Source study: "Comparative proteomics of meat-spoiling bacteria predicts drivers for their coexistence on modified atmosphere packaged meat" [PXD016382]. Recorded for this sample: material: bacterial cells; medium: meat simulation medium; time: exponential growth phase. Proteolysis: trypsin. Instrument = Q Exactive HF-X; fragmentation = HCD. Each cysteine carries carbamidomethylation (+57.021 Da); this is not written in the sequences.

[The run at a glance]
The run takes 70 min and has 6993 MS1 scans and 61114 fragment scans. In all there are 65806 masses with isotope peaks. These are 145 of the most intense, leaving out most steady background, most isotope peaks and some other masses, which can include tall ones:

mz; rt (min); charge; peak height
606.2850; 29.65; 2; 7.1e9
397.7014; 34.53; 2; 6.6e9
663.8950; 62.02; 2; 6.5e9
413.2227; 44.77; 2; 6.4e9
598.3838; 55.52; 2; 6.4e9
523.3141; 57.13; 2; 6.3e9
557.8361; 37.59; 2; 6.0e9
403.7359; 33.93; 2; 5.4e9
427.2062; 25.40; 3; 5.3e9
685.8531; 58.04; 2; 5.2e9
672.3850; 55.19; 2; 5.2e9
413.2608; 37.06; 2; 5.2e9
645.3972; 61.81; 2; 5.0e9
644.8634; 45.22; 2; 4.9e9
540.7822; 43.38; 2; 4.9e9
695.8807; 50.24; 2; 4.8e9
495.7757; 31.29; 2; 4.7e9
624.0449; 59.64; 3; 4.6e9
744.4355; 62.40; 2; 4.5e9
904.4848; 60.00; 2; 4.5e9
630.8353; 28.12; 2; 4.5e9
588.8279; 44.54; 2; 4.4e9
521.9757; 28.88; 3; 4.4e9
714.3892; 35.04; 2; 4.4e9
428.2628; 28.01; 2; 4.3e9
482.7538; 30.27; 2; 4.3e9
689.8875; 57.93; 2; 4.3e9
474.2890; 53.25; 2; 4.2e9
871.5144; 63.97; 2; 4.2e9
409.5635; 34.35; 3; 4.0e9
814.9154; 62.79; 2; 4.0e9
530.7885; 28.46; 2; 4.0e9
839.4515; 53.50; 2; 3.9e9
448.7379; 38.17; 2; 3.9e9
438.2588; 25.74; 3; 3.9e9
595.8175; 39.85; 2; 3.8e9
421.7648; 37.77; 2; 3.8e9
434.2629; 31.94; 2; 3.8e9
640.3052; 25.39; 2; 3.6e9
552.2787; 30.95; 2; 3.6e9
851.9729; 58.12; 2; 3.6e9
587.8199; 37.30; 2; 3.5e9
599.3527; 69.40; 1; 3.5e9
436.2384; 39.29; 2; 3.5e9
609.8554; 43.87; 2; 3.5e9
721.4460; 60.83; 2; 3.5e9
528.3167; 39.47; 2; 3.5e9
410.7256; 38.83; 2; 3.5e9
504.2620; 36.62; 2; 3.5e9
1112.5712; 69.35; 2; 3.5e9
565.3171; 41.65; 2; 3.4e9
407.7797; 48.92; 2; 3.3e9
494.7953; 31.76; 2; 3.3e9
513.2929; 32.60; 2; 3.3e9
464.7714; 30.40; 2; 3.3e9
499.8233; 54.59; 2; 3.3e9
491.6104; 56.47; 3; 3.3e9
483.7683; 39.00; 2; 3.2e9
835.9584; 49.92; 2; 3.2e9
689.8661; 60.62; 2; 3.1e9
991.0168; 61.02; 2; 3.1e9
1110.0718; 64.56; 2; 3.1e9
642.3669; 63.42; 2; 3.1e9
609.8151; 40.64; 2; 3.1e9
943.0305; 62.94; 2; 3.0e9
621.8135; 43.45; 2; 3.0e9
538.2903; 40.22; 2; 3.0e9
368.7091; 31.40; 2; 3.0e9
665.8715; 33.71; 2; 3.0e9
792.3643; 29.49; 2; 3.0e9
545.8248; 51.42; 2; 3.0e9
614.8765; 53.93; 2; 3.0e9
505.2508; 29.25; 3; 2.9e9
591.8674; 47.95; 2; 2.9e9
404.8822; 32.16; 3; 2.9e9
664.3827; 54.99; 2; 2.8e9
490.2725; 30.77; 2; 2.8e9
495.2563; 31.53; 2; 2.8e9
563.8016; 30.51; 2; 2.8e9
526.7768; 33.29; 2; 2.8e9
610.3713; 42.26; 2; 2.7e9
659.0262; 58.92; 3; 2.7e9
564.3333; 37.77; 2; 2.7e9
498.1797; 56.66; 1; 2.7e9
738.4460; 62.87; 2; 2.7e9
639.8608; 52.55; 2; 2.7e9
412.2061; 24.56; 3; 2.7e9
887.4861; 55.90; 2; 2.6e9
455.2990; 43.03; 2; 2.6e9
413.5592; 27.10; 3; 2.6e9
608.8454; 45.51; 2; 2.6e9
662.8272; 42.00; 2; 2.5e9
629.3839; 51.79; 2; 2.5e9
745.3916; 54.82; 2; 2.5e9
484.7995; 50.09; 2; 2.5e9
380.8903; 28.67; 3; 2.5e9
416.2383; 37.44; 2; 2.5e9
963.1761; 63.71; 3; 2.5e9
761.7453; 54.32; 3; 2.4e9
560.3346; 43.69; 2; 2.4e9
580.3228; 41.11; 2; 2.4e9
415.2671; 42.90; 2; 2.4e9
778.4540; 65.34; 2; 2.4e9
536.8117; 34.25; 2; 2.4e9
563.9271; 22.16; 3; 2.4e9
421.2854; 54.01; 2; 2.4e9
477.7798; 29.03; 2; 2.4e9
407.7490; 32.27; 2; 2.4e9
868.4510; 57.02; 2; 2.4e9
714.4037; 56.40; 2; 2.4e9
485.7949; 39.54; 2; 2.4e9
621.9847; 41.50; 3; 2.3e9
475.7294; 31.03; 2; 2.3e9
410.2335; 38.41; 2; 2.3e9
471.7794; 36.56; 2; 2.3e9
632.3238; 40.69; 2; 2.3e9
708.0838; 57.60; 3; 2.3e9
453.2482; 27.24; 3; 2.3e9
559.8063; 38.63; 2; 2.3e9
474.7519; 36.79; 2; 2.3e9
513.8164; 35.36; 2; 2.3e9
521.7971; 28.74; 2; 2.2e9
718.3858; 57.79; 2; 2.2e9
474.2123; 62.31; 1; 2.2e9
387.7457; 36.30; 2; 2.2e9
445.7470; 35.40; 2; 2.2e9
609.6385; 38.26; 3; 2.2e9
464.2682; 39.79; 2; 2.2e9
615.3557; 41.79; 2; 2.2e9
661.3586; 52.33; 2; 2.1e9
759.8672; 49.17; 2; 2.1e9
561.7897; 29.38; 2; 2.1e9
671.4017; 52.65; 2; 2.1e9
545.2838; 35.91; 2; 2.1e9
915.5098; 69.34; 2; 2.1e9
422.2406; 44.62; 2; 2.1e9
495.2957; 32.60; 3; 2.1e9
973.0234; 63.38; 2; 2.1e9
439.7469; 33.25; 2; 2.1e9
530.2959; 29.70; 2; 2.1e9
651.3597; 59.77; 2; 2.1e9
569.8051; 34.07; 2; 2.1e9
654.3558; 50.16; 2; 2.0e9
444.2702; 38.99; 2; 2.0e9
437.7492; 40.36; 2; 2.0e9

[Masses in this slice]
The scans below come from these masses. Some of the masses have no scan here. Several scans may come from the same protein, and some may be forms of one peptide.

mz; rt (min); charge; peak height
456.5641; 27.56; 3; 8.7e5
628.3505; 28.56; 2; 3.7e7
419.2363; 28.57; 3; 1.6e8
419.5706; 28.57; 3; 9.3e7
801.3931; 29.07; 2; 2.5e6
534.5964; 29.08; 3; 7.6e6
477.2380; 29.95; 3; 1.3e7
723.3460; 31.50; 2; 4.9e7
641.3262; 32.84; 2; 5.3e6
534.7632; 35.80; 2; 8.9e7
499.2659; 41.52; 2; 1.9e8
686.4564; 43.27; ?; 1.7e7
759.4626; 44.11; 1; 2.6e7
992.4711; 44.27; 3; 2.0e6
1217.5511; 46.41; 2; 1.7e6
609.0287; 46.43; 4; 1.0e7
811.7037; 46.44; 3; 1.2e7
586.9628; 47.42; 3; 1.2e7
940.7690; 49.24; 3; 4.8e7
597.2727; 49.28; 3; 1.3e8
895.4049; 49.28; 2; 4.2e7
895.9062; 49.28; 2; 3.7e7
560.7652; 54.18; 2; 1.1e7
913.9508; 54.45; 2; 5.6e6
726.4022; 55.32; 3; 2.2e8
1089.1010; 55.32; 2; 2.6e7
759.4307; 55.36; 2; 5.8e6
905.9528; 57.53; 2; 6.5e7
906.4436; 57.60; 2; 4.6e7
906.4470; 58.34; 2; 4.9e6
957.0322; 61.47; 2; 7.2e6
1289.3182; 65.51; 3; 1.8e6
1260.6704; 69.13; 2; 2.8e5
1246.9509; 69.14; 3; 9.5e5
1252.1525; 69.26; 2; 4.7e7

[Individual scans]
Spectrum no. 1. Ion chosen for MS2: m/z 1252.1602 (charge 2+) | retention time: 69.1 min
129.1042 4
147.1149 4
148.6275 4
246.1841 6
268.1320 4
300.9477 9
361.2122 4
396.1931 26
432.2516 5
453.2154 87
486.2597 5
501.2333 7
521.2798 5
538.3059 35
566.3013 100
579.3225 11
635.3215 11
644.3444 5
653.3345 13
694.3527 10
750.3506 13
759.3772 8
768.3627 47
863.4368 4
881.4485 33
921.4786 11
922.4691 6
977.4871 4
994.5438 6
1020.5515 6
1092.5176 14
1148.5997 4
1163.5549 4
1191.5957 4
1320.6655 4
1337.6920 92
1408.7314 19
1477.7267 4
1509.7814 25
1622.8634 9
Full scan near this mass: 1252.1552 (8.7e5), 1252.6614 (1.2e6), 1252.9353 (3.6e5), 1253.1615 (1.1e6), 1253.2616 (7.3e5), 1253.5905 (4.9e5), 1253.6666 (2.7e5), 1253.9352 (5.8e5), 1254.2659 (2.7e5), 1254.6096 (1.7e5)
Match: [Gln->pyro-Glu]-QGVQGISDLITAPGYVNLDFADVK - very strong, 99%
Peak assignments: y(1) at 147.11; y(2) at 246.18; y(3) at 361.21; y(4) at 432.25; y(5) at 579.32; y(6) at 694.35; y(8) at 921.48; y(9) at 1020.55; y(12) at 1337.69; y(13) at 1408.73; y(14) at 1509.78; y(15) at 1622.86; b(3) at 268.13; b(4) at 396.19; b(5) at 453.22; b(6) at 566.30; b(7) at 653.33; b(8) at 768.36; b(9) at 881.45; y(1)-H2O at 129.10; y(12)-NH3 at 1320.67; b(7)-H2O at 635.32; b(8)-H2O at 750.35; b(9)-H2O at 863.44; a(6) at 538.31; internal PGYVNL at 644.34

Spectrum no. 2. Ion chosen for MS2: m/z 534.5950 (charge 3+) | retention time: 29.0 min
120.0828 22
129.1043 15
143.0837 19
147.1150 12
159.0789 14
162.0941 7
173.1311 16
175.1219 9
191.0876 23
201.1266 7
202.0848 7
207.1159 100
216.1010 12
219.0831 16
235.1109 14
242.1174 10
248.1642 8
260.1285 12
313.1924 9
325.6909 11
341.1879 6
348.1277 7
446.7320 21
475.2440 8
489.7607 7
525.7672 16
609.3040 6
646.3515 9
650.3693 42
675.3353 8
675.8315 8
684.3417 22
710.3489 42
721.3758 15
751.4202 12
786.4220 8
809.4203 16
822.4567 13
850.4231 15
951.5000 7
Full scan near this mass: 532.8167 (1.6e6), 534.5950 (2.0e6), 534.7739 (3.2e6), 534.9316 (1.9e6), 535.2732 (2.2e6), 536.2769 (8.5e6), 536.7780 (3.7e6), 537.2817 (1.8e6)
Match: SFSNTNEATPYSKR - strong, 90%
Peak assignments: y(1) at 175.12; y(5) at 650.37; y(5)^2+ at 325.69; y(6) at 751.42; y(7) at 822.46; y(8) at 951.50; y(12)^2+ at 684.34; b(2) at 235.11; y(12)-H2O^2+ at 675.34; y(12)-NH3^2+ at 675.83; a(2) at 207.12; internal SN at 202.08; internal NT at 216.10; imm F at 120.08
Probably mixed in: TGTVTM[Oxidation]DVTK (2+), giving y(1) at 147.12; b(2) at 159.08; y(2) at 248.16; b(3) at 260.13; y(5) at 609.30; y(6) at 710.35; y(7) at 809.42

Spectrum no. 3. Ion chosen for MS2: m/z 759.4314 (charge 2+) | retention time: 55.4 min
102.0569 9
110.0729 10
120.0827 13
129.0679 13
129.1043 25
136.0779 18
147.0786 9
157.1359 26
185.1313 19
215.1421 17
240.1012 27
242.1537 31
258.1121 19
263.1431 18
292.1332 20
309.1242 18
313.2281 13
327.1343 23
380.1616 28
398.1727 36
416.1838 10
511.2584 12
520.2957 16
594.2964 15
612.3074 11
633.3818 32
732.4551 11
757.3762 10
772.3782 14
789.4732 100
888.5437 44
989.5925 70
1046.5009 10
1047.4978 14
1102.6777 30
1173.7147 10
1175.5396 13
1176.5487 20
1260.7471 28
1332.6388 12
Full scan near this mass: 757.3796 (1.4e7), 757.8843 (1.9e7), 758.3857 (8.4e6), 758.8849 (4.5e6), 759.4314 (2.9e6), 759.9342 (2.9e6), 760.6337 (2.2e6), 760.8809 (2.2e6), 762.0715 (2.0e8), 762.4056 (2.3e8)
Match: EQSALTVGVITRPF - very strong, 99%
Peak assignments: y(2) at 263.14; y(4) at 520.30; y(5) at 633.38; y(6) at 732.46; y(7) at 789.47; y(8) at 888.54; y(9) at 989.59; y(10) at 1102.68; y(11) at 1173.71; y(12) at 1260.75; b(2) at 258.11; b(4) at 416.18; b(2)-H2O at 240.10; b(3)-H2O at 327.13; b(4)-H2O at 398.17; b(5)-H2O at 511.26; b(6)-H2O at 612.31; a(1) at 102.06; internal AL-CO at 157.14; internal AL at 185.13; internal LT at 215.14; imm F at 120.08

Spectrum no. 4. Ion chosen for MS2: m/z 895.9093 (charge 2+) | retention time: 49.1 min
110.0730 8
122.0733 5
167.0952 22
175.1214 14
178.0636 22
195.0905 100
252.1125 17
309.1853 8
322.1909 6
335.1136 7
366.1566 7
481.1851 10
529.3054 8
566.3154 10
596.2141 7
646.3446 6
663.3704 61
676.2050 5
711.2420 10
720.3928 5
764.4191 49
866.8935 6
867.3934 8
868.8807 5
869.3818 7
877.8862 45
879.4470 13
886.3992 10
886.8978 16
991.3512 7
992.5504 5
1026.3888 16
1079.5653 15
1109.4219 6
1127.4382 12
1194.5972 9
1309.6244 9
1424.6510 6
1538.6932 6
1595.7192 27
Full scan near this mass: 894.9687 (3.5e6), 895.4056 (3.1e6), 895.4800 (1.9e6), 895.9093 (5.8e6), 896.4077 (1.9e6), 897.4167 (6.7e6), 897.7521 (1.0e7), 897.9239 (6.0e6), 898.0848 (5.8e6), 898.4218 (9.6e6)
Match: GHGNDDDSLDTPPFFR with an M+1 precursor - very strong, 99%
Peak assignments: y(1) at 175.12; y(2) at 322.19; y(4) at 566.32; y(5) at 663.37; y(6) at 764.42; y(7) at 879.45; y(9) at 1079.57; y(10) at 1194.60; y(11) at 1309.62; y(12) at 1424.65; y(13) at 1538.69; y(14) at 1595.72; y(15)^2+ at 866.89; b(2) at 195.09; b(3) at 252.11; b(4) at 366.16; b(5) at 481.19; b(6) at 596.21; b(7) at 711.24; b(10) at 1026.39; b(11) at 1127.44; y(5)-NH3 at 646.34; b(11)-H2O at 1109.42; a(2) at 167.10; p-H2O^2+ at 886.40; p-NH3^2+ at 886.90; imm H at 110.07; y(15)^2+ isotope at 867.39

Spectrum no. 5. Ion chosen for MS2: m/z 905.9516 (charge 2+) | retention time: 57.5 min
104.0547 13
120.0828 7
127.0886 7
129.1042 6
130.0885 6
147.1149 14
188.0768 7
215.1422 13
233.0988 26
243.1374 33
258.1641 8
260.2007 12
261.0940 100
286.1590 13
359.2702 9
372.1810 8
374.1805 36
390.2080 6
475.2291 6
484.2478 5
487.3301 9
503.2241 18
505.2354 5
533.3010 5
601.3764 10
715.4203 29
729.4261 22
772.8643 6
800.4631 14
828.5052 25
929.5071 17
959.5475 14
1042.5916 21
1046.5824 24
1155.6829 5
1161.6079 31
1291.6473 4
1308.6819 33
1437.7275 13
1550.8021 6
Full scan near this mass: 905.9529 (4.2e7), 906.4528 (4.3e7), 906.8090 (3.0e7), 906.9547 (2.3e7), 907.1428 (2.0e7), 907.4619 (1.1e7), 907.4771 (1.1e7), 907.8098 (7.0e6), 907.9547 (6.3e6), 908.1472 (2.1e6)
Match: MELEFDSMINNGAVIK - very strong, 99%
Peak assignments: y(1) at 147.11; y(2) at 260.20; y(3) at 359.27; y(5) at 487.33; y(6) at 601.38; y(7) at 715.42; y(8) at 828.51; y(9) at 959.55; y(10) at 1046.58; y(11) at 1161.61; y(12) at 1308.68; y(13) at 1437.73; y(14) at 1550.80; b(2) at 261.09; b(3) at 374.18; b(4) at 503.22; y(1)-H2O at 129.10; y(1)-NH3 at 130.09; y(12)-NH3 at 1291.65; a(2) at 233.10; a(4) at 475.23; internal EL-CO at 215.14; internal EL at 243.14; internal ELE at 372.18; internal LEF at 390.21; internal LEFD at 505.24; imm M at 104.05; imm F at 120.08
Probably mixed in: VWEDIQKDFENGTIIEAPVTDAVK (3+), giving b(2) at 286.16; y(5) at 533.30; y(7) at 729.43; y(8) at 800.46; y(9) at 929.51; y(10) at 1042.59; y(11) at 1155.68

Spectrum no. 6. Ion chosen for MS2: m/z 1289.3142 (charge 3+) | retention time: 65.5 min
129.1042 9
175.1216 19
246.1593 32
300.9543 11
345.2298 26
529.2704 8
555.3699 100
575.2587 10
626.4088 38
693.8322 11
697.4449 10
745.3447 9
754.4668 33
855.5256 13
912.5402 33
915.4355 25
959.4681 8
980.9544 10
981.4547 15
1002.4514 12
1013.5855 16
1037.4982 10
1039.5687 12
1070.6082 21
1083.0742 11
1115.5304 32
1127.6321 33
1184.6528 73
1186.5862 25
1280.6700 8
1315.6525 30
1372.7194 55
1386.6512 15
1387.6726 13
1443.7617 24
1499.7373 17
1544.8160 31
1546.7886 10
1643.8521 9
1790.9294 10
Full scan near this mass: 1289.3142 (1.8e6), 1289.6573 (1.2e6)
Match: KAAEESEEQIAEALSGADMIFVTAGMGGGTGTGAAPIVAR with an M+2 precursor - very strong, 99%
Peak assignments: y(1) at 175.12; y(2) at 246.16; y(3) at 345.23; y(5) at 555.37; y(6) at 626.41; y(7) at 697.44; y(8) at 754.47; y(9) at 855.53; y(10) at 912.54; y(11) at 1013.59; y(12) at 1070.61; y(13) at 1127.63; y(14) at 1184.65; y(16) at 1372.72; y(17) at 1443.76; y(18) at 1544.82; y(20) at 1790.93; b(5) at 529.27; b(7) at 745.34; b(9) at 1002.45; b(10) at 1115.53; b(11) at 1186.59; b(13) at 1386.65; b(13)^2+ at 693.83; b(14) at 1499.74; b(18)^2+ at 915.44; b(19)^2+ at 980.95; b(20)^2+ at 1037.50; b(19)^2+ isotope at 981.45

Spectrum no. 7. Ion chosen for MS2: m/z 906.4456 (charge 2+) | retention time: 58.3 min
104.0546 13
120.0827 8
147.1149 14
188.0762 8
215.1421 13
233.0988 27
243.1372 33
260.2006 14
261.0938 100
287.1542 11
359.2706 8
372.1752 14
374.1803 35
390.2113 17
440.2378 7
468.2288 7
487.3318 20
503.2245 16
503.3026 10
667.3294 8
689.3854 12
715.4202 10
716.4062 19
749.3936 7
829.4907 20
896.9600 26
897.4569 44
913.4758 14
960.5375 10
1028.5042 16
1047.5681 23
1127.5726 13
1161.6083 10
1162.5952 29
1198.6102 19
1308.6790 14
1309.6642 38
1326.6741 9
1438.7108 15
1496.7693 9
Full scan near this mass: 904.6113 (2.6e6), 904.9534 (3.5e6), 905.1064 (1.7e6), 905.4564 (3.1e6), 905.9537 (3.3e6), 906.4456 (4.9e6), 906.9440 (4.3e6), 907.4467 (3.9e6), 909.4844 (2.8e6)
Against scan 5, the neutral mass is about 0.99 Da heavier. The peaks in common include that scan's b(2), b(3), b(4), y(1), y(2), y(3) and y(5). Shifted by that mass: that scan's y(7) to 716.41, y(8) to 829.49, y(9) to 960.54, y(10) to 1047.57, y(11) to 1162.60.
Match: MELEFDSMINN[Deamidated]GAVIK - strong, 90%; MELEFDSMIN[Deamidated]NGAVIK - very weak, 5%
The site of the modification is ambiguous.
Peak assignments for the leading candidate: y(1) at 147.11; y(2) at 260.20; y(3) at 359.27; y(5) at 487.33; y(7) at 716.41; y(8) at 829.49; y(9) at 960.54; y(10) at 1047.57; y(11) at 1162.60; y(12) at 1309.66; y(13) at 1438.71; b(2) at 261.09; b(3) at 374.18; b(4) at 503.22; a(2) at 233.10; internal EL-CO at 215.14; internal EL at 243.14; internal LEF at 390.21; imm M at 104.05; imm F at 120.08

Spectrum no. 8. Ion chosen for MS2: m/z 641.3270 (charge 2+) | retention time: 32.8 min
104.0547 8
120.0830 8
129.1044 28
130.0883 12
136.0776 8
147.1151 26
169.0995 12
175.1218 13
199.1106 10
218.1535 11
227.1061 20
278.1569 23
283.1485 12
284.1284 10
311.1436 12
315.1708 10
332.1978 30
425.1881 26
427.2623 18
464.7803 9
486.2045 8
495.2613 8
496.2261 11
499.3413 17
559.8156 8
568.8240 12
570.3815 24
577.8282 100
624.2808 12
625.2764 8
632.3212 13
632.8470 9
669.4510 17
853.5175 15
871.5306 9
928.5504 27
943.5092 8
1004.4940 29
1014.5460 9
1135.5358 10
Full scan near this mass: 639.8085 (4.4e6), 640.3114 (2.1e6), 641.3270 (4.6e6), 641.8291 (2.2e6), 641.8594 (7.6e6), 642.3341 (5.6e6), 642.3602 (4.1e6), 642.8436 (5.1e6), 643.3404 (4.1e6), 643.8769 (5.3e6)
Match: GRFAAEGVSEMK - strong, 90%
Peak assignments: y(1) at 147.12; y(2) at 278.16; b(6) at 632.32; b(10) at 1004.49; b(11) at 1135.54; y(1)-H2O at 129.10; y(1)-NH3 at 130.09; imm M at 104.05; imm F at 120.08

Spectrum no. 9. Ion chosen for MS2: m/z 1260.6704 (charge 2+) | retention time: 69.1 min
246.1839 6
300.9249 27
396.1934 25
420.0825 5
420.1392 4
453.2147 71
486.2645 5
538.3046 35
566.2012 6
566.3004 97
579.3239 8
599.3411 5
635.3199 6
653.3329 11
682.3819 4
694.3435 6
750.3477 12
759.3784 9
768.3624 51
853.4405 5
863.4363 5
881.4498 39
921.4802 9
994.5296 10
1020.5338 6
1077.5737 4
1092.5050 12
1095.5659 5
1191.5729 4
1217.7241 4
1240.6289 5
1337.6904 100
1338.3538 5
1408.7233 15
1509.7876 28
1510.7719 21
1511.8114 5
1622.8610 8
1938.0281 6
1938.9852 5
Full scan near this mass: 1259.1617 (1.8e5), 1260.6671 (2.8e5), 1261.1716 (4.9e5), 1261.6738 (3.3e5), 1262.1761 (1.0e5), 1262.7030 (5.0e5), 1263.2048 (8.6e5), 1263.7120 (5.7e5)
Against scan 1, this peptide measures about 17.02 Da heavier. The peaks in common include that scan's y(2), y(5), y(6), y(8), y(9), y(13), y(14) and y(15).
Match: QGVQGISDLITAPGYVNLDFADVK - strong, 90%
Peak assignments: y(2) at 246.18; y(5) at 579.32; y(6) at 694.34; y(8) at 921.48; y(9) at 1020.53; y(11) at 1240.63; y(13) at 1408.72; y(14) at 1509.79; y(15) at 1622.86; y(18) at 1938.03; b(14) at 1337.69; b(4)-NH3 at 396.19; b(5)-NH3 at 453.21; b(6)-NH3 at 566.30; b(7)-NH3 at 653.33; b(8)-NH3 at 768.36; b(9)-NH3 at 881.45; b(10)-NH3 at 994.53; b(11)-NH3 at 1095.57

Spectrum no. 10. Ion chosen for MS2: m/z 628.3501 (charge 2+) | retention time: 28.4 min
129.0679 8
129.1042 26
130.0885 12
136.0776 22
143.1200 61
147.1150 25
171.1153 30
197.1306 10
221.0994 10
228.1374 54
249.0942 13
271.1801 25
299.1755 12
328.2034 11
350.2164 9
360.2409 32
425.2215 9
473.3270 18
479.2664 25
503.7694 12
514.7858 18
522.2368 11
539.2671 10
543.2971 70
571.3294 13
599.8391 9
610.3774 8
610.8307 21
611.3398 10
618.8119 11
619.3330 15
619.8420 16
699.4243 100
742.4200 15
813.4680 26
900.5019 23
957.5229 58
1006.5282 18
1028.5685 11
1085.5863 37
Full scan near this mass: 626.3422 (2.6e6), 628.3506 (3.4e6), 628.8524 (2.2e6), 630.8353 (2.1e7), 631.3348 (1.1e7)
Match: GLGAGSNPEIGRK - very strong, 99%
Peak assignments: y(1) at 147.12; y(3) at 360.24; y(4) at 473.33; y(6) at 699.42; y(6)^2+ at 350.22; y(7) at 813.47; y(8) at 900.50; y(9) at 957.52; y(9)^2+ at 479.27; y(10) at 1028.57; y(10)^2+ at 514.79; y(11) at 1085.59; y(11)^2+ at 543.30; y(12)^2+ at 599.84; b(2) at 171.12; b(3) at 228.14; b(4) at 299.18; y(1)-H2O at 129.10; y(1)-NH3 at 130.09; b(6)-H2O at 425.22; b(7)-H2O at 539.27; a(2) at 143.12; a(4) at 271.18; p-NH3^2+ at 619.84; internal GA at 129.07

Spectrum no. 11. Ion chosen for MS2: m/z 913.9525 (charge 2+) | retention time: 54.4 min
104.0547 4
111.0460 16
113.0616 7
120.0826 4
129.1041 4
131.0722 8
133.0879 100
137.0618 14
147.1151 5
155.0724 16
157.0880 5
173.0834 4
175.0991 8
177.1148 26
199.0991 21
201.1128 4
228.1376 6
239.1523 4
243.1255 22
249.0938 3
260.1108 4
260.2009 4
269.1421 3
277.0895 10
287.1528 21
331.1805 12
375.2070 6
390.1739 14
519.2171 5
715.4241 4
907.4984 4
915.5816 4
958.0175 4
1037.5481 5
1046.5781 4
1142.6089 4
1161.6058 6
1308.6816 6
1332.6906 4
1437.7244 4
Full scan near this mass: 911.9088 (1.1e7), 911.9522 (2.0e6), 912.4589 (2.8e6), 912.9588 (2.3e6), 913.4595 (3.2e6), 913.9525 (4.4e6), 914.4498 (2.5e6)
Compared with scan 5, this peptide measures about 16.00 Da heavier. The peaks in common include that scan's y(1), y(2), y(7), y(10), y(11), y(12) and y(13). Moved by the same mass: that scan's b(2) to 277.09, b(3) to 390.17, b(4) to 519.22.
Match: M[Oxidation]ELEFDSMINNGAVIK - strong, 90%
Peak assignments: y(1) at 147.12; y(2) at 260.20; y(7) at 715.42; y(10) at 1046.58; y(11) at 1161.61; y(12) at 1308.68; y(13) at 1437.72; b(2) at 277.09; b(3) at 390.17; b(4) at 519.22; y(1)-H2O at 129.10; a(2) at 249.09; imm M at 104.05; imm F at 120.08

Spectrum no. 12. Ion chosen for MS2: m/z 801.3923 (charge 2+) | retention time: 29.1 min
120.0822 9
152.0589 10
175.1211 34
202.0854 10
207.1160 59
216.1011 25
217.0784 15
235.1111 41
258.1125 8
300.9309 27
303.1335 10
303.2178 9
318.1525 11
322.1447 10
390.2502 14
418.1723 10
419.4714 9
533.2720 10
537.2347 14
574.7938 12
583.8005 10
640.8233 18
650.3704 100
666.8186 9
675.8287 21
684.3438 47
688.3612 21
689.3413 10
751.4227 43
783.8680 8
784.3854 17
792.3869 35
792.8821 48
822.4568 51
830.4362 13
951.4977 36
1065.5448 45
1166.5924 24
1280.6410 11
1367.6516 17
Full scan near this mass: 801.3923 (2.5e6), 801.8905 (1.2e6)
Same neutral mass as scan 2, at another charge and at about the same time. Recurring here: scan 2's b(2), y(1), y(5), y(6), y(7), y(8) and y(12)^2+.
Match: SFSNTNEATPYSKR - very strong, 99%
Peak assignments: y(1) at 175.12; y(2) at 303.22; y(3) at 390.25; y(5) at 650.37; y(6) at 751.42; y(7) at 822.46; y(8) at 951.50; y(9) at 1065.54; y(9)^2+ at 533.27; y(10) at 1166.59; y(10)^2+ at 583.80; y(11) at 1280.64; y(11)^2+ at 640.82; y(12)^2+ at 684.34; b(2) at 235.11; b(3) at 322.14; b(5) at 537.23; y(10)-H2O^2+ at 574.79; y(12)-NH3^2+ at 675.83; b(4)-H2O at 418.17; a(2) at 207.12; p-H2O^2+ at 792.39; p-NH3^2+ at 792.88; internal SN at 202.09; internal NT at 216.10; internal SNT at 303.13; imm F at 120.08

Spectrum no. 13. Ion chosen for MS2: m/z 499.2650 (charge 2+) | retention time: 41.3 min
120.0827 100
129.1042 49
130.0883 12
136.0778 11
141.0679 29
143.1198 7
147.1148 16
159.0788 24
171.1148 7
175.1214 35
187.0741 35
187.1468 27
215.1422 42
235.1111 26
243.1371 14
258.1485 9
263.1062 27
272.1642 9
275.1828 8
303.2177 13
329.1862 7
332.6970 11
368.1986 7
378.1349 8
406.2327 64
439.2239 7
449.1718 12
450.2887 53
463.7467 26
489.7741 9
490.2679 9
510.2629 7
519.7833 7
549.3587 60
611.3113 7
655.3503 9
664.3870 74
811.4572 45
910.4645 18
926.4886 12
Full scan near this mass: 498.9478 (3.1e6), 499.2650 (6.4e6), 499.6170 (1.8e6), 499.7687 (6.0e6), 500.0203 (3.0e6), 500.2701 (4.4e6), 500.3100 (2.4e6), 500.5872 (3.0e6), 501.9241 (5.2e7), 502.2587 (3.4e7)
Match: ADFDVFKR - very strong, 99%
Peak assignments: y(1) at 175.12; y(2) at 303.22; y(3) at 450.29; y(4) at 549.36; y(4)^2+ at 275.18; y(5) at 664.39; y(5)^2+ at 332.70; y(6) at 811.46; y(6)^2+ at 406.23; y(7) at 926.49; y(7)^2+ at 463.75; b(2) at 187.07; b(4) at 449.17; a(2) at 159.08; internal DF-CO at 235.11; internal DF at 263.11; internal DFD at 378.13; imm F at 120.08
Probably mixed in: IETLKGEITAYEK (3+), giving y(1) at 147.11; b(2) at 243.14; y(3) at 439.22; y(4) at 510.26; y(5) at 611.31; y(8) at 910.46

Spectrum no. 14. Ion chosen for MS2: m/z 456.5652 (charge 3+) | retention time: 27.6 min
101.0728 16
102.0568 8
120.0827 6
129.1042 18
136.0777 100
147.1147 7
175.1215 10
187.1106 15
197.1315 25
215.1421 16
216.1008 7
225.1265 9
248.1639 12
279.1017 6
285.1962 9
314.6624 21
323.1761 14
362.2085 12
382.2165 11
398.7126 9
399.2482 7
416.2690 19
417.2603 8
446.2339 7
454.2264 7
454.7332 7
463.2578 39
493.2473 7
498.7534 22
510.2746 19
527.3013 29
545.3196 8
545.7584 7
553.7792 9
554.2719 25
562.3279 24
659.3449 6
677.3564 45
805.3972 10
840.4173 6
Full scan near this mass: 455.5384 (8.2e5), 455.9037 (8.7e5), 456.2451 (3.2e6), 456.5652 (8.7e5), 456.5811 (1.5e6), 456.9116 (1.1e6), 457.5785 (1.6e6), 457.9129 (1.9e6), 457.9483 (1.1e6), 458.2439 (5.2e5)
Match: no reliable match

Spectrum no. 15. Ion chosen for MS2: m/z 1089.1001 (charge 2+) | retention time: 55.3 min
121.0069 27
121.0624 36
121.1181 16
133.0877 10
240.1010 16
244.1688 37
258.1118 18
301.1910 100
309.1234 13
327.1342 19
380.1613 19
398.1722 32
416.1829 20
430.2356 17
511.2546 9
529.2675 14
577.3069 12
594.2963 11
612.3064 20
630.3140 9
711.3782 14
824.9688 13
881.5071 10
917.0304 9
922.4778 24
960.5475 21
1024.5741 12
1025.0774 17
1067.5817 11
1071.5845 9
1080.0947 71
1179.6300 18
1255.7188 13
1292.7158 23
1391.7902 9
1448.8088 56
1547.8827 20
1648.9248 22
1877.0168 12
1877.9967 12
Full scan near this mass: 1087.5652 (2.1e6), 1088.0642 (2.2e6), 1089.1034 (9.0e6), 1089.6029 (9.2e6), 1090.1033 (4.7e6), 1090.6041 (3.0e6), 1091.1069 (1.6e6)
Compared with scan 3, this peptide measures about 659.34 Da heavier. Recurring here: scan 3's b(2) and b(4). Moved by the same mass: that scan's y(2) to 922.48 (y(8) here), y(4) to 1179.63 (y(10) here), y(5) to 1292.72 (y(11) here), y(6) to 1391.79 (y(12) here), y(7) to 1448.81 (y(13) here).
Match: EQSALTVGVITRPFTFEGPK - very strong, 99%
Peak assignments: y(2) at 244.17; y(3) at 301.19; y(4) at 430.24; y(5) at 577.31; y(8) at 922.48; y(10) at 1179.63; y(11) at 1292.72; y(12) at 1391.79; y(13) at 1448.81; y(14) at 1547.88; y(15) at 1648.92; y(15)^2+ at 824.97; y(16)^2+ at 881.51; y(17)^2+ at 917.03; y(18)^2+ at 960.55; y(19)^2+ at 1024.57; b(2) at 258.11; b(4) at 416.18; b(5) at 529.27; b(6) at 630.31; b(12) at 1255.72; b(17) at 1877.02; b(2)-H2O at 240.10; b(3)-H2O at 327.13; b(4)-H2O at 398.17; b(5)-H2O at 511.25; b(6)-H2O at 612.31; b(7)-H2O at 711.38; p-H2O^2+ at 1080.09; y(19)^2+ isotope at 1025.08

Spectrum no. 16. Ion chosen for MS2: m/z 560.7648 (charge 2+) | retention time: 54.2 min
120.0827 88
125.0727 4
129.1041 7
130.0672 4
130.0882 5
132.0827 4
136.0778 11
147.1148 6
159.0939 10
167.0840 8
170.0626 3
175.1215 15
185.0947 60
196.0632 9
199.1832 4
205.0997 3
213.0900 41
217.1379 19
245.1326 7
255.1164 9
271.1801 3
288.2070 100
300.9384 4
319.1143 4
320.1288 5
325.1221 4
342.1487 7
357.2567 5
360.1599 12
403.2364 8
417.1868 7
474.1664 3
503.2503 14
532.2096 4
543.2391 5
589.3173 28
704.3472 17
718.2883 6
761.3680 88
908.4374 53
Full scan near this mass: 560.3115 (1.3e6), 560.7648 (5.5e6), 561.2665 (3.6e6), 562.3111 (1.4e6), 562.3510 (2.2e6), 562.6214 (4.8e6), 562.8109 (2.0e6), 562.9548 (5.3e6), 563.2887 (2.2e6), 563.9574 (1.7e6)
Match: DPFGDWDIR - very strong, 99%
Peak assignments: y(1) at 175.12; y(2) at 288.21; y(3) at 403.24; y(4) at 589.32; y(5) at 704.35; y(6) at 761.37; y(7) at 908.44; y(8)^2+ at 503.25; b(2) at 213.09; b(3) at 360.16; b(4) at 417.19; b(5) at 532.21; b(6) at 718.29; y(2)-NH3 at 271.18; b(3)-H2O at 342.15; a(2) at 185.09; internal FG at 205.10; internal PF-CO at 217.14; internal PF at 245.13; internal FGD at 320.13; internal GDWD at 474.17; imm F at 120.08; imm W at 159.09

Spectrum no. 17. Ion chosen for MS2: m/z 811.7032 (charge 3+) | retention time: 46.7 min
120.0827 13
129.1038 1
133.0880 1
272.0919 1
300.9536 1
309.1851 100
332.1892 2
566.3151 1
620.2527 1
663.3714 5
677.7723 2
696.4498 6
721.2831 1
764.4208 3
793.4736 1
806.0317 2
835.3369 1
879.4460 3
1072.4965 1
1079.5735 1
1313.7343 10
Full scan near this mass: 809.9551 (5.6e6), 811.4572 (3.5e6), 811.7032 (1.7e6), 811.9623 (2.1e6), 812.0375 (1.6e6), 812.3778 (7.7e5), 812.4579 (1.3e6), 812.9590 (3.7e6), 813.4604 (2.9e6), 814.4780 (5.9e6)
Match: DSSPEKGHGNDDDSLDTPPFFR - strong, 90%
Peak assignments: y(4) at 566.32; y(5) at 663.37; y(5)^2+ at 332.19; y(6) at 764.42; y(7) at 879.45; y(9) at 1079.57; y(19)^2+ at 1072.50; b(12)^2+ at 620.25; b(13)^2+ at 677.77; b(14)^2+ at 721.28; b(16)^2+ at 835.34; b(3)-H2O at 272.09; p-NH3^3+ at 806.03; imm F at 120.08

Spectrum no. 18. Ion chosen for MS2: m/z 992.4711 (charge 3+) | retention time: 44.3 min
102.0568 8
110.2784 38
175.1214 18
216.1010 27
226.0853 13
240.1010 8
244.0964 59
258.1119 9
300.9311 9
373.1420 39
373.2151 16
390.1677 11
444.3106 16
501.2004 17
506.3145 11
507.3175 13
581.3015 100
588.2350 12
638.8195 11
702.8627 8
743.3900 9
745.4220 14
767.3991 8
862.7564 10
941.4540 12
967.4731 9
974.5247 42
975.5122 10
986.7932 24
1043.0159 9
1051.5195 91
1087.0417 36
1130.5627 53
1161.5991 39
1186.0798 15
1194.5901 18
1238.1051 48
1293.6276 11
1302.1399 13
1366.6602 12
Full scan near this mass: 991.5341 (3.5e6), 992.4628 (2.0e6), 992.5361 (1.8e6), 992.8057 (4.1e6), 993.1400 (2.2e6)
Match: NEEQSQSAPASNQAEKDPFGDWDIRR - very strong, 99%
Peak assignments: y(1) at 175.12; y(3) at 444.31; y(5) at 745.42; y(5)^2+ at 373.22; y(9) at 1161.60; y(9)^2+ at 581.30; y(10)^2+ at 638.82; y(11)^2+ at 702.86; y(16)^2+ at 967.47; y(18)^2+ at 1051.52; y(19)^2+ at 1087.04; y(20)^2+ at 1130.56; y(21)^2+ at 1194.59; y(22)^2+ at 1238.11; y(23)^2+ at 1302.14; y(24)^2+ at 1366.66; b(2) at 244.10; b(3) at 373.14; b(4) at 501.20; b(5) at 588.24; y(18)-NH3^2+ at 1043.02; y(21)-NH3^2+ at 1186.08; y(23)-NH3^2+ at 1293.63; b(2)-H2O at 226.09; a(2) at 216.10; p-NH3^3+ at 986.79; internal EQ-H2O at 240.10; internal EQ at 258.11; imm E at 102.06

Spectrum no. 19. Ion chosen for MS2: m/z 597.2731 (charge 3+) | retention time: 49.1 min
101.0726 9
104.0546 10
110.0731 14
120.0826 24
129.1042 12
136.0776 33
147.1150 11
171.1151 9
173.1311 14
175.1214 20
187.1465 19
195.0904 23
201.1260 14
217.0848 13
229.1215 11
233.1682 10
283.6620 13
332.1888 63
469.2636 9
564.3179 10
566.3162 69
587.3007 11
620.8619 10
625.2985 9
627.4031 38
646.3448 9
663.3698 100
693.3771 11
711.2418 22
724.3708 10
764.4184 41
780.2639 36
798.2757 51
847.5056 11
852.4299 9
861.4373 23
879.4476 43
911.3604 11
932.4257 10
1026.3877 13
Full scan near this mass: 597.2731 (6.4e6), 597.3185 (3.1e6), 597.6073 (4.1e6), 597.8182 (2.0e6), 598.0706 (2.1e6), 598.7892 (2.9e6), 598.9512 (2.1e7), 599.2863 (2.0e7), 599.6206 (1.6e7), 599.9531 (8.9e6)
Compared with scan 17, the neutral mass is about 643.29 Da lighter. Shared peaks include scan 17's y(4), y(5), y(5)^2+, y(6) and y(7).
Match: GHGNDDDSLDTPPFFR - very strong, 99%
Peak assignments: y(1) at 175.12; y(3) at 469.26; y(4) at 566.32; y(4)^2+ at 283.66; y(5) at 663.37; y(5)^2+ at 332.19; y(6) at 764.42; y(7) at 879.45; b(2) at 195.09; b(7) at 711.24; b(8) at 798.28; b(9) at 911.36; b(10) at 1026.39; y(5)-NH3 at 646.34; y(7)-H2O at 861.44; b(8)-H2O at 780.26; internal SL-CO at 173.13; internal SL at 201.13; internal DT at 217.08; internal LD at 229.12; imm H at 110.07; imm F at 120.08

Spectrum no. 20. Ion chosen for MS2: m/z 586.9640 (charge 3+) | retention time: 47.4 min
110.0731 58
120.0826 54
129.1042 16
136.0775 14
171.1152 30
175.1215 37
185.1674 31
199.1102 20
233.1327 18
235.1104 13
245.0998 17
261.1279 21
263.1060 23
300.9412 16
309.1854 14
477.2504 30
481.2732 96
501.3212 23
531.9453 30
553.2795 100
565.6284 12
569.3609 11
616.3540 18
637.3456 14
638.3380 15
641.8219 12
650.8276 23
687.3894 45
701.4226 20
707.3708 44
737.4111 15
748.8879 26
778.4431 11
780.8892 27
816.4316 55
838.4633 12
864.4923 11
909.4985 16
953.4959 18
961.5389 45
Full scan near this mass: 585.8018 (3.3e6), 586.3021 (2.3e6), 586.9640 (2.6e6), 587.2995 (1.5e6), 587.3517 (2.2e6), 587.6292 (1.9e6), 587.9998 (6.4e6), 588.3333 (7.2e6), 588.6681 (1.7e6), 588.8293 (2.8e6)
Match: TPM[Oxidation]LEAFHEADNVLR - very strong, 99%
Peak assignments: y(1) at 175.12; y(4) at 501.32; y(5) at 616.35; y(6) at 687.39; y(7) at 816.43; y(8) at 953.50; y(8)^2+ at 477.25; y(11)^2+ at 650.83; y(12)^2+ at 707.37; y(13)^2+ at 780.89; y(14)^3+ at 553.28; b(2) at 199.11; y(11)-H2O^2+ at 641.82; y(13)-CH4SO^2+ at 748.89; a(2) at 171.12; p-CH4SO^3+ at 565.63; internal PM[Oxidation] at 245.10; imm H at 110.07; imm F at 120.08

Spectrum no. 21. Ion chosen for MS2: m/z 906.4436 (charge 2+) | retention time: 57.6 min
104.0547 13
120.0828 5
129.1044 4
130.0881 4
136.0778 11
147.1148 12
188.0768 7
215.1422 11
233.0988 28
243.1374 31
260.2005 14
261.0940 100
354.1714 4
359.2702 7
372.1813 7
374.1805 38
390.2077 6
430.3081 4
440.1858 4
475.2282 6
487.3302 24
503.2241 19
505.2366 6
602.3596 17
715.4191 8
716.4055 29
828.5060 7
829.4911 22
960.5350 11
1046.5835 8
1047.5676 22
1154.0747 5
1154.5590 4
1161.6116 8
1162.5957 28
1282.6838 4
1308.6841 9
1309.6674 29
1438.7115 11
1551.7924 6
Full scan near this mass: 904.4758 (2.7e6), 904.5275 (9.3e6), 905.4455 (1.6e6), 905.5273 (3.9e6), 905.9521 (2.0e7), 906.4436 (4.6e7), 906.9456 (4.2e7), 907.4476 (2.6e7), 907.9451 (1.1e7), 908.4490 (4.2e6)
The same precursor as scan 7. The peaks in common include that scan's y(5), y(7), y(8), y(9), y(10), y(11), y(12) and y(13).
Match: MELEFDSMINN[Deamidated]GAVIK - very strong, 99%
Peak assignments: y(1) at 147.11; y(2) at 260.20; y(3) at 359.27; y(4) at 430.31; y(5) at 487.33; y(6) at 602.36; y(7) at 716.41; y(8) at 829.49; y(9) at 960.54; y(10) at 1047.57; y(11) at 1162.60; y(12) at 1309.67; y(13) at 1438.71; y(14) at 1551.79; b(2) at 261.09; b(3) at 374.18; b(4) at 503.22; y(1)-H2O at 129.10; y(1)-NH3 at 130.09; a(2) at 233.10; a(4) at 475.23; internal EL-CO at 215.14; internal EL at 243.14; internal ELE-H2O at 354.17; internal ELE at 372.18; internal LEF at 390.21; internal LEFD at 505.24; imm M at 104.05; imm F at 120.08

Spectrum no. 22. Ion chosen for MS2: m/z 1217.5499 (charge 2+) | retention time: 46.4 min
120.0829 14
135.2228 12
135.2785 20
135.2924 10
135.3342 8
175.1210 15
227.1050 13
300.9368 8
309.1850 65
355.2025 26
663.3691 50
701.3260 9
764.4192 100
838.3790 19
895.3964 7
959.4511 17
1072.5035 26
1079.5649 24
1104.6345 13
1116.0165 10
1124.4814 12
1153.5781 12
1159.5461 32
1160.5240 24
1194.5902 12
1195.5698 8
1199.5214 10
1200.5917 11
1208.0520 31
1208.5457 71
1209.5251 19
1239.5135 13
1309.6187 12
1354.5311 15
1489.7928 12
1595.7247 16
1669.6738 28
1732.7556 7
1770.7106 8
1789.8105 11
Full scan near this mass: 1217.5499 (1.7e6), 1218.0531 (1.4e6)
Match: DSSPEKGHGNDDDSLDTPPFFR with an M+1 precursor - very strong, 99%
Peak assignments: y(1) at 175.12; y(5) at 663.37; y(6) at 764.42; y(9) at 1079.56; y(10) at 1194.59; y(11) at 1309.62; y(14) at 1595.72; y(15) at 1732.76; y(16) at 1789.81; y(17)^2+ at 959.45; y(19)^2+ at 1072.50; y(20)^2+ at 1116.02; y(21)^2+ at 1159.55; b(7) at 701.33; b(8) at 838.38; b(9) at 895.40; b(11) at 1124.48; b(12) at 1239.51; b(13) at 1354.53; b(16) at 1669.67; b(17) at 1770.71; p-H2O^2+ at 1208.05; p-NH3^2+ at 1208.55; internal PE at 227.11; internal PEK at 355.20; imm F at 120.08

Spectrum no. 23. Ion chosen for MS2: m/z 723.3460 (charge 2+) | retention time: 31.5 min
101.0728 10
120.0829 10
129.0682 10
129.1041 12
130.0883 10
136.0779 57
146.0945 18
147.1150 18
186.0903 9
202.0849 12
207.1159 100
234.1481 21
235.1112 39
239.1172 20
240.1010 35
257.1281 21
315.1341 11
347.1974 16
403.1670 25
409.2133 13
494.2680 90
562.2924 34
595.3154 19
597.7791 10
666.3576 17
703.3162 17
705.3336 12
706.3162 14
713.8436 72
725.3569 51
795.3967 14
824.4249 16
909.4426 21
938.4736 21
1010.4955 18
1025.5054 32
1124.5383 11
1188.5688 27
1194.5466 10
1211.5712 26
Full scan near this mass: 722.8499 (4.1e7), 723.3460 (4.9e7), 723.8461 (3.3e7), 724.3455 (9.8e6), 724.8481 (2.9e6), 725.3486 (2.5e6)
Compared with scan 2, the neutral mass is about 156.09 Da lighter. Shared peaks include that scan's b(2). Shifted by that mass: scan 2's y(7) to 666.36 (y(6) here), y(8) to 795.40 (y(7) here).
Match: SFSNTNEATPYSK - strong, 90%
Peak assignments: y(1) at 147.12; y(2) at 234.15; y(4) at 494.27; y(5) at 595.32; y(6) at 666.36; y(7) at 795.40; y(8) at 909.44; y(9) at 1010.50; y(10) at 1124.54; y(11) at 1211.57; b(2) at 235.11; y(1)-H2O at 129.10; y(1)-NH3 at 130.09; y(11)-NH3 at 1194.55; y(11)-NH3^2+ at 597.78; a(2) at 207.12; internal SN at 202.08; internal NEA at 315.13; imm F at 120.08; imm Y at 136.08
Probably mixed in: QQYSNVYSQAEK (2+), giving b(2) at 257.13; y(3) at 347.20; y(5) at 562.29; y(6) at 725.36; y(7) at 824.42; y(8) at 938.47; y(9) at 1025.51; y(10) at 1188.57

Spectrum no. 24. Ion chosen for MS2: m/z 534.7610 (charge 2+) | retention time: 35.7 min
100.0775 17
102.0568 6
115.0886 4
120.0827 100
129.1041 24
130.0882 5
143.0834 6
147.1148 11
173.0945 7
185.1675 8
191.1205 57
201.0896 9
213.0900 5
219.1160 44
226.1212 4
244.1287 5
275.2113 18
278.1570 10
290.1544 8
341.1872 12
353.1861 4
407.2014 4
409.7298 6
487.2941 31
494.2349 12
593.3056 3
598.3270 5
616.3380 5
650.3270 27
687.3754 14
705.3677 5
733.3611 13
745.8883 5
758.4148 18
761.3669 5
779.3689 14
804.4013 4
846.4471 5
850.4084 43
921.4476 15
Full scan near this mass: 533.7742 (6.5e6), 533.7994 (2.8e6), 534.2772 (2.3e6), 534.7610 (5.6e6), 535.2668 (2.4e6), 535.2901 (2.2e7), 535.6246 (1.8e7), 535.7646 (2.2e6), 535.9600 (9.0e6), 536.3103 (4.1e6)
Match: FAAEGVSEMK - very strong, 99%
Peak assignments: y(1) at 147.11; y(2) at 278.16; y(3) at 407.20; y(4) at 494.23; y(5) at 593.31; y(6) at 650.33; y(7) at 779.37; y(8) at 850.41; y(9) at 921.45; b(2) at 219.12; b(3) at 290.15; y(1)-H2O at 129.10; y(1)-NH3 at 130.09; y(7)-H2O at 761.37; a(2) at 191.12; internal AA-CO at 115.09; internal AA at 143.08; internal AE-CO at 173.09; internal AE at 201.09; imm E at 102.06; imm F at 120.08

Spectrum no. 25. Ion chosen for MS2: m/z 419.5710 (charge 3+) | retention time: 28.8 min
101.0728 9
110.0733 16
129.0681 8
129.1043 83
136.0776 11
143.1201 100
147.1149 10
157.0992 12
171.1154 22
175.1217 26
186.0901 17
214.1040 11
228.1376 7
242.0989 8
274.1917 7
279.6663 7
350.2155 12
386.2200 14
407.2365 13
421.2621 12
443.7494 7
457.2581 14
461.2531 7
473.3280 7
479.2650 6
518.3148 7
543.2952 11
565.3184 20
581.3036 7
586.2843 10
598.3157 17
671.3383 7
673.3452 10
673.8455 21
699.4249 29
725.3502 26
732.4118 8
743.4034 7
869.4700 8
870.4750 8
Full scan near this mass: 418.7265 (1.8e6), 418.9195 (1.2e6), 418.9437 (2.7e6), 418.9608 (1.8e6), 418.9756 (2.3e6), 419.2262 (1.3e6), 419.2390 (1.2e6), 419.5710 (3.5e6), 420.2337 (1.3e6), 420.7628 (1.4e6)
Match: GLGAGSNPEIGRK with an M+1 precursor - very strong, 99%
Peak assignments: y(1) at 147.11; y(4) at 473.33; y(6) at 699.42; y(6)^2+ at 350.22; y(7)^2+ at 407.24; y(9)^2+ at 479.27; y(11)^2+ at 543.30; b(2) at 171.12; b(3) at 228.14; y(1)-H2O at 129.10; a(2) at 143.12; internal GAG at 186.09

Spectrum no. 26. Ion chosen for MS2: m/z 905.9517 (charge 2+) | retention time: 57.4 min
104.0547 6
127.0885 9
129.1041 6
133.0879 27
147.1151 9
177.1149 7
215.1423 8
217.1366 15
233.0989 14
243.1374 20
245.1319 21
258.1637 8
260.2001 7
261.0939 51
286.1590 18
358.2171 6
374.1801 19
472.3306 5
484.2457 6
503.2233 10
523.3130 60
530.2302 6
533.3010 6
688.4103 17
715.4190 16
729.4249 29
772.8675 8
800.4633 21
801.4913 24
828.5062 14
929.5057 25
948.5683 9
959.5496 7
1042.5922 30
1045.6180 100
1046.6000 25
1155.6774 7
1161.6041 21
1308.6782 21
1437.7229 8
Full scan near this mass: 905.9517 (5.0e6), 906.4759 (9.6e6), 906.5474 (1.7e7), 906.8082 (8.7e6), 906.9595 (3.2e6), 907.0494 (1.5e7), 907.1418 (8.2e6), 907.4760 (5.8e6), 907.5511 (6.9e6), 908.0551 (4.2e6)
The same precursor as scan 5 and at about the same time. The peaks in common include that scan's y(1), y(2), y(7), y(8), y(9), y(11), y(12) and y(13).
Match: MELEFDSMINNGAVIK - very strong, 99%
Peak assignments: y(1) at 147.12; y(2) at 260.20; y(7) at 715.42; y(8) at 828.51; y(9) at 959.55; y(11) at 1161.60; y(12) at 1308.68; y(13) at 1437.72; b(2) at 261.09; b(3) at 374.18; b(4) at 503.22; y(1)-H2O at 129.10; a(2) at 233.10; imm M at 104.05
Probably mixed in: VWEDIQKDFENGTIIEAPVTDAVK (3+), giving b(2) at 286.16; b(4) at 530.23; y(5) at 533.30; y(7) at 729.42; y(8) at 800.46; y(9) at 929.51; y(10) at 1042.59; y(11) at 1155.68

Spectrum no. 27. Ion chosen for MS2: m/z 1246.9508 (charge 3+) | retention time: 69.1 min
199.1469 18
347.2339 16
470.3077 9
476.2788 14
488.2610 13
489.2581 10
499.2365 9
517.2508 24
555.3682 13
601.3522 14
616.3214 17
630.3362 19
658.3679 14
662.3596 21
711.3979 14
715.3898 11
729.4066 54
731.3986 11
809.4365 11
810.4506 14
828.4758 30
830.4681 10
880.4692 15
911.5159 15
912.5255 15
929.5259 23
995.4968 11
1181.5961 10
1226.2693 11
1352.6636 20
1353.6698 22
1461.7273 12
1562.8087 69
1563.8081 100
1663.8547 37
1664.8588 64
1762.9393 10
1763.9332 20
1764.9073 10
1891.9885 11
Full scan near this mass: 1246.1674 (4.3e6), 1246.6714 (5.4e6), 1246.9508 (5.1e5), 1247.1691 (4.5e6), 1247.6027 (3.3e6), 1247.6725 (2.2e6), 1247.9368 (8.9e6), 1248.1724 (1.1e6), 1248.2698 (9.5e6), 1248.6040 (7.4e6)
Match: no confident match

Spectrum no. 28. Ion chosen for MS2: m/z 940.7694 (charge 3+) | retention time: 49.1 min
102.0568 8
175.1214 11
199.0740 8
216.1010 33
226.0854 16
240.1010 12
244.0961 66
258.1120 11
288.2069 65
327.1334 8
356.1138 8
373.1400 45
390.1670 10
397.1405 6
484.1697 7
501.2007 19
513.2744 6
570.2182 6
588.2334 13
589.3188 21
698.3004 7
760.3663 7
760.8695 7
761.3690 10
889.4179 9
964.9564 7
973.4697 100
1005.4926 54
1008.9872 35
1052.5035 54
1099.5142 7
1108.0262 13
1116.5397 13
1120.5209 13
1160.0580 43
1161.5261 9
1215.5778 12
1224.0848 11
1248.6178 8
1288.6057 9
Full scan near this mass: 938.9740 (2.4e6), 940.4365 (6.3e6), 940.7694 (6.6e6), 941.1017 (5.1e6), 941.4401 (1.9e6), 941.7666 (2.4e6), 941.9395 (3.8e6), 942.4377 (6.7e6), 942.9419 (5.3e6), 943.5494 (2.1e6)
Match: NEEQSQSAPASNQAEKDPFGDWDIR with an M+1 precursor - very strong, 99%
Peak assignments: y(1) at 175.12; y(2) at 288.21; y(4) at 589.32; y(6) at 761.37; y(8) at 1005.49; y(9) at 1120.52; y(10) at 1248.62; y(15)^2+ at 889.42; y(17)^2+ at 973.47; y(18)^2+ at 1008.99; y(19)^2+ at 1052.50; y(20)^2+ at 1116.54; y(21)^2+ at 1160.06; y(22)^2+ at 1224.08; y(23)^2+ at 1288.61; b(2) at 244.10; b(3) at 373.14; b(4) at 501.20; b(5) at 588.23; y(17)-NH3^2+ at 964.96; y(20)-NH3^2+ at 1108.03; y(22)-NH3^2+ at 1215.58; b(2)-H2O at 226.09; b(3)-NH3 at 356.11; b(4)-NH3 at 484.17; b(5)-H2O at 570.22; a(2) at 216.10; internal EQ-H2O at 240.10; internal EQ at 258.11; imm E at 102.06

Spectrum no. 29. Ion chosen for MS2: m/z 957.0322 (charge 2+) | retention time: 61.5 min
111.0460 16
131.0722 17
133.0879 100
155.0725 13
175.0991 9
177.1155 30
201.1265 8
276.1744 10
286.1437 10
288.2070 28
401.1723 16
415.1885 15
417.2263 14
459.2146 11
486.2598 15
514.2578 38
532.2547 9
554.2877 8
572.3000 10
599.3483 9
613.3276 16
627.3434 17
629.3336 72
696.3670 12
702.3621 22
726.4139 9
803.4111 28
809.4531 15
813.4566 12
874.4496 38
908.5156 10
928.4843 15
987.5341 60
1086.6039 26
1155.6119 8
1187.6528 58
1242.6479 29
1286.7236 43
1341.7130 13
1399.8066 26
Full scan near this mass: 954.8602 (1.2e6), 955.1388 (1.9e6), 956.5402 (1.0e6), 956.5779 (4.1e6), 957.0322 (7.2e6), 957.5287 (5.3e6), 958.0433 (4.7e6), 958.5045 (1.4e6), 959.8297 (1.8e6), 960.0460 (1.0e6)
Match: LGDEVIVTVIATGIDNQR - very strong, 99%
Peak assignments: y(3) at 417.23; y(4) at 532.25; y(6) at 702.36; y(7) at 803.41; y(8) at 874.45; y(9) at 987.53; y(10) at 1086.60; y(11) at 1187.65; y(12) at 1286.72; y(13) at 1399.81; b(3) at 286.14; b(4) at 415.19; b(5) at 514.26; b(6) at 627.34; b(7) at 726.41; b(8)-H2O at 809.45; b(9)-H2O at 908.52; a(5) at 486.26; a(6) at 599.35; internal VT at 201.13; internal GDEV at 401.17

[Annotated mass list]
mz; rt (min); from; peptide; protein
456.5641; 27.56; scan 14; not assigned; -
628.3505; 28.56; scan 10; GLGAGSNPEIGRK; ftsZ
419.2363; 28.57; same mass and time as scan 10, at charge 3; GLGAGSNPEIGRK; ftsZ
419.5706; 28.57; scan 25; GLGAGSNPEIGRK with an M+1 precursor; ftsZ
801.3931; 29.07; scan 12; SFSNTNEATPYSKR; ftsZ
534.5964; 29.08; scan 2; SFSNTNEATPYSKR; ftsZ
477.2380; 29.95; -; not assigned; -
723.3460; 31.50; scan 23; SFSNTNEATPYSK; ftsZ
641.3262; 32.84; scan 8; GRFAAEGVSEMK; ftsZ
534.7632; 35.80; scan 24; FAAEGVSEMK; ftsZ
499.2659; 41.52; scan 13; ADFDVFKR; ftsZ
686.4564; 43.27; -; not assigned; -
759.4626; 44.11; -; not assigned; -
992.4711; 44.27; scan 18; NEEQSQSAPASNQAEKDPFGDWDIRR; ftsZ
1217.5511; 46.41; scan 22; DSSPEKGHGNDDDSLDTPPFFR with an M+1 precursor; ftsZ
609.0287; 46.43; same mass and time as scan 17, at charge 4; DSSPEKGHGNDDDSLDTPPFFR; ftsZ
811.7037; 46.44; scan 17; DSSPEKGHGNDDDSLDTPPFFR; ftsZ
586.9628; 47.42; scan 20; TPM[Oxidation]LEAFHEADNVLR; ftsZ
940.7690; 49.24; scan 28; NEEQSQSAPASNQAEKDPFGDWDIR with an M+1 precursor; ftsZ
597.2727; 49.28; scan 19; GHGNDDDSLDTPPFFR; ftsZ
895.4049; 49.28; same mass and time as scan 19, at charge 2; GHGNDDDSLDTPPFFR; ftsZ
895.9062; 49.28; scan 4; GHGNDDDSLDTPPFFR with an M+1 precursor; ftsZ
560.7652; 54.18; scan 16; DPFGDWDIR; ftsZ
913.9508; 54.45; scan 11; M[Oxidation]ELEFDSMINNGAVIK; ftsZ
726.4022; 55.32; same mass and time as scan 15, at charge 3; EQSALTVGVITRPFTFEGPK; ftsZ
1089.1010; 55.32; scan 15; EQSALTVGVITRPFTFEGPK; ftsZ
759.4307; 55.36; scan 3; EQSALTVGVITRPF; ftsZ
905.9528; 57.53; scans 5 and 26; MELEFDSMINNGAVIK; ftsZ
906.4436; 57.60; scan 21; MELEFDSMINN[Deamidated]GAVIK; ftsZ
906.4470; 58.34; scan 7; MELEFDSMINN[Deamidated]GAVIK (site uncertain); ftsZ
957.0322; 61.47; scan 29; LGDEVIVTVIATGIDNQR; ftsZ
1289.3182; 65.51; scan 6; KAAEESEEQIAEALSGADMIFVTAGMGGGTGTGAAPIVAR with an M+2 precursor; ftsZ
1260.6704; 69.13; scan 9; QGVQGISDLITAPGYVNLDFADVK; ftsZ
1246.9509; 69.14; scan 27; not assigned; -
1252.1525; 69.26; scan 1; [Gln->pyro-Glu]-QGVQGISDLITAPGYVNLDFADVK; ftsZ

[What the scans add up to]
- Scans 1, 2, 3, 4, 5, 6, 7, 8, 9, 10, 11, 12, 13, 15, 16, 17, 18, 19, 20, 21, 22, 23, 24, 25, 26, 28 and 29: 18 peptides of Cell division protein FtsZ (ftsZ, A0AAW8R9A9). These scans cover residues 1-16, 69-120, 124-143, 145-156, 178-216, 303-320, 333-372 and 390-419 of its 423 residues.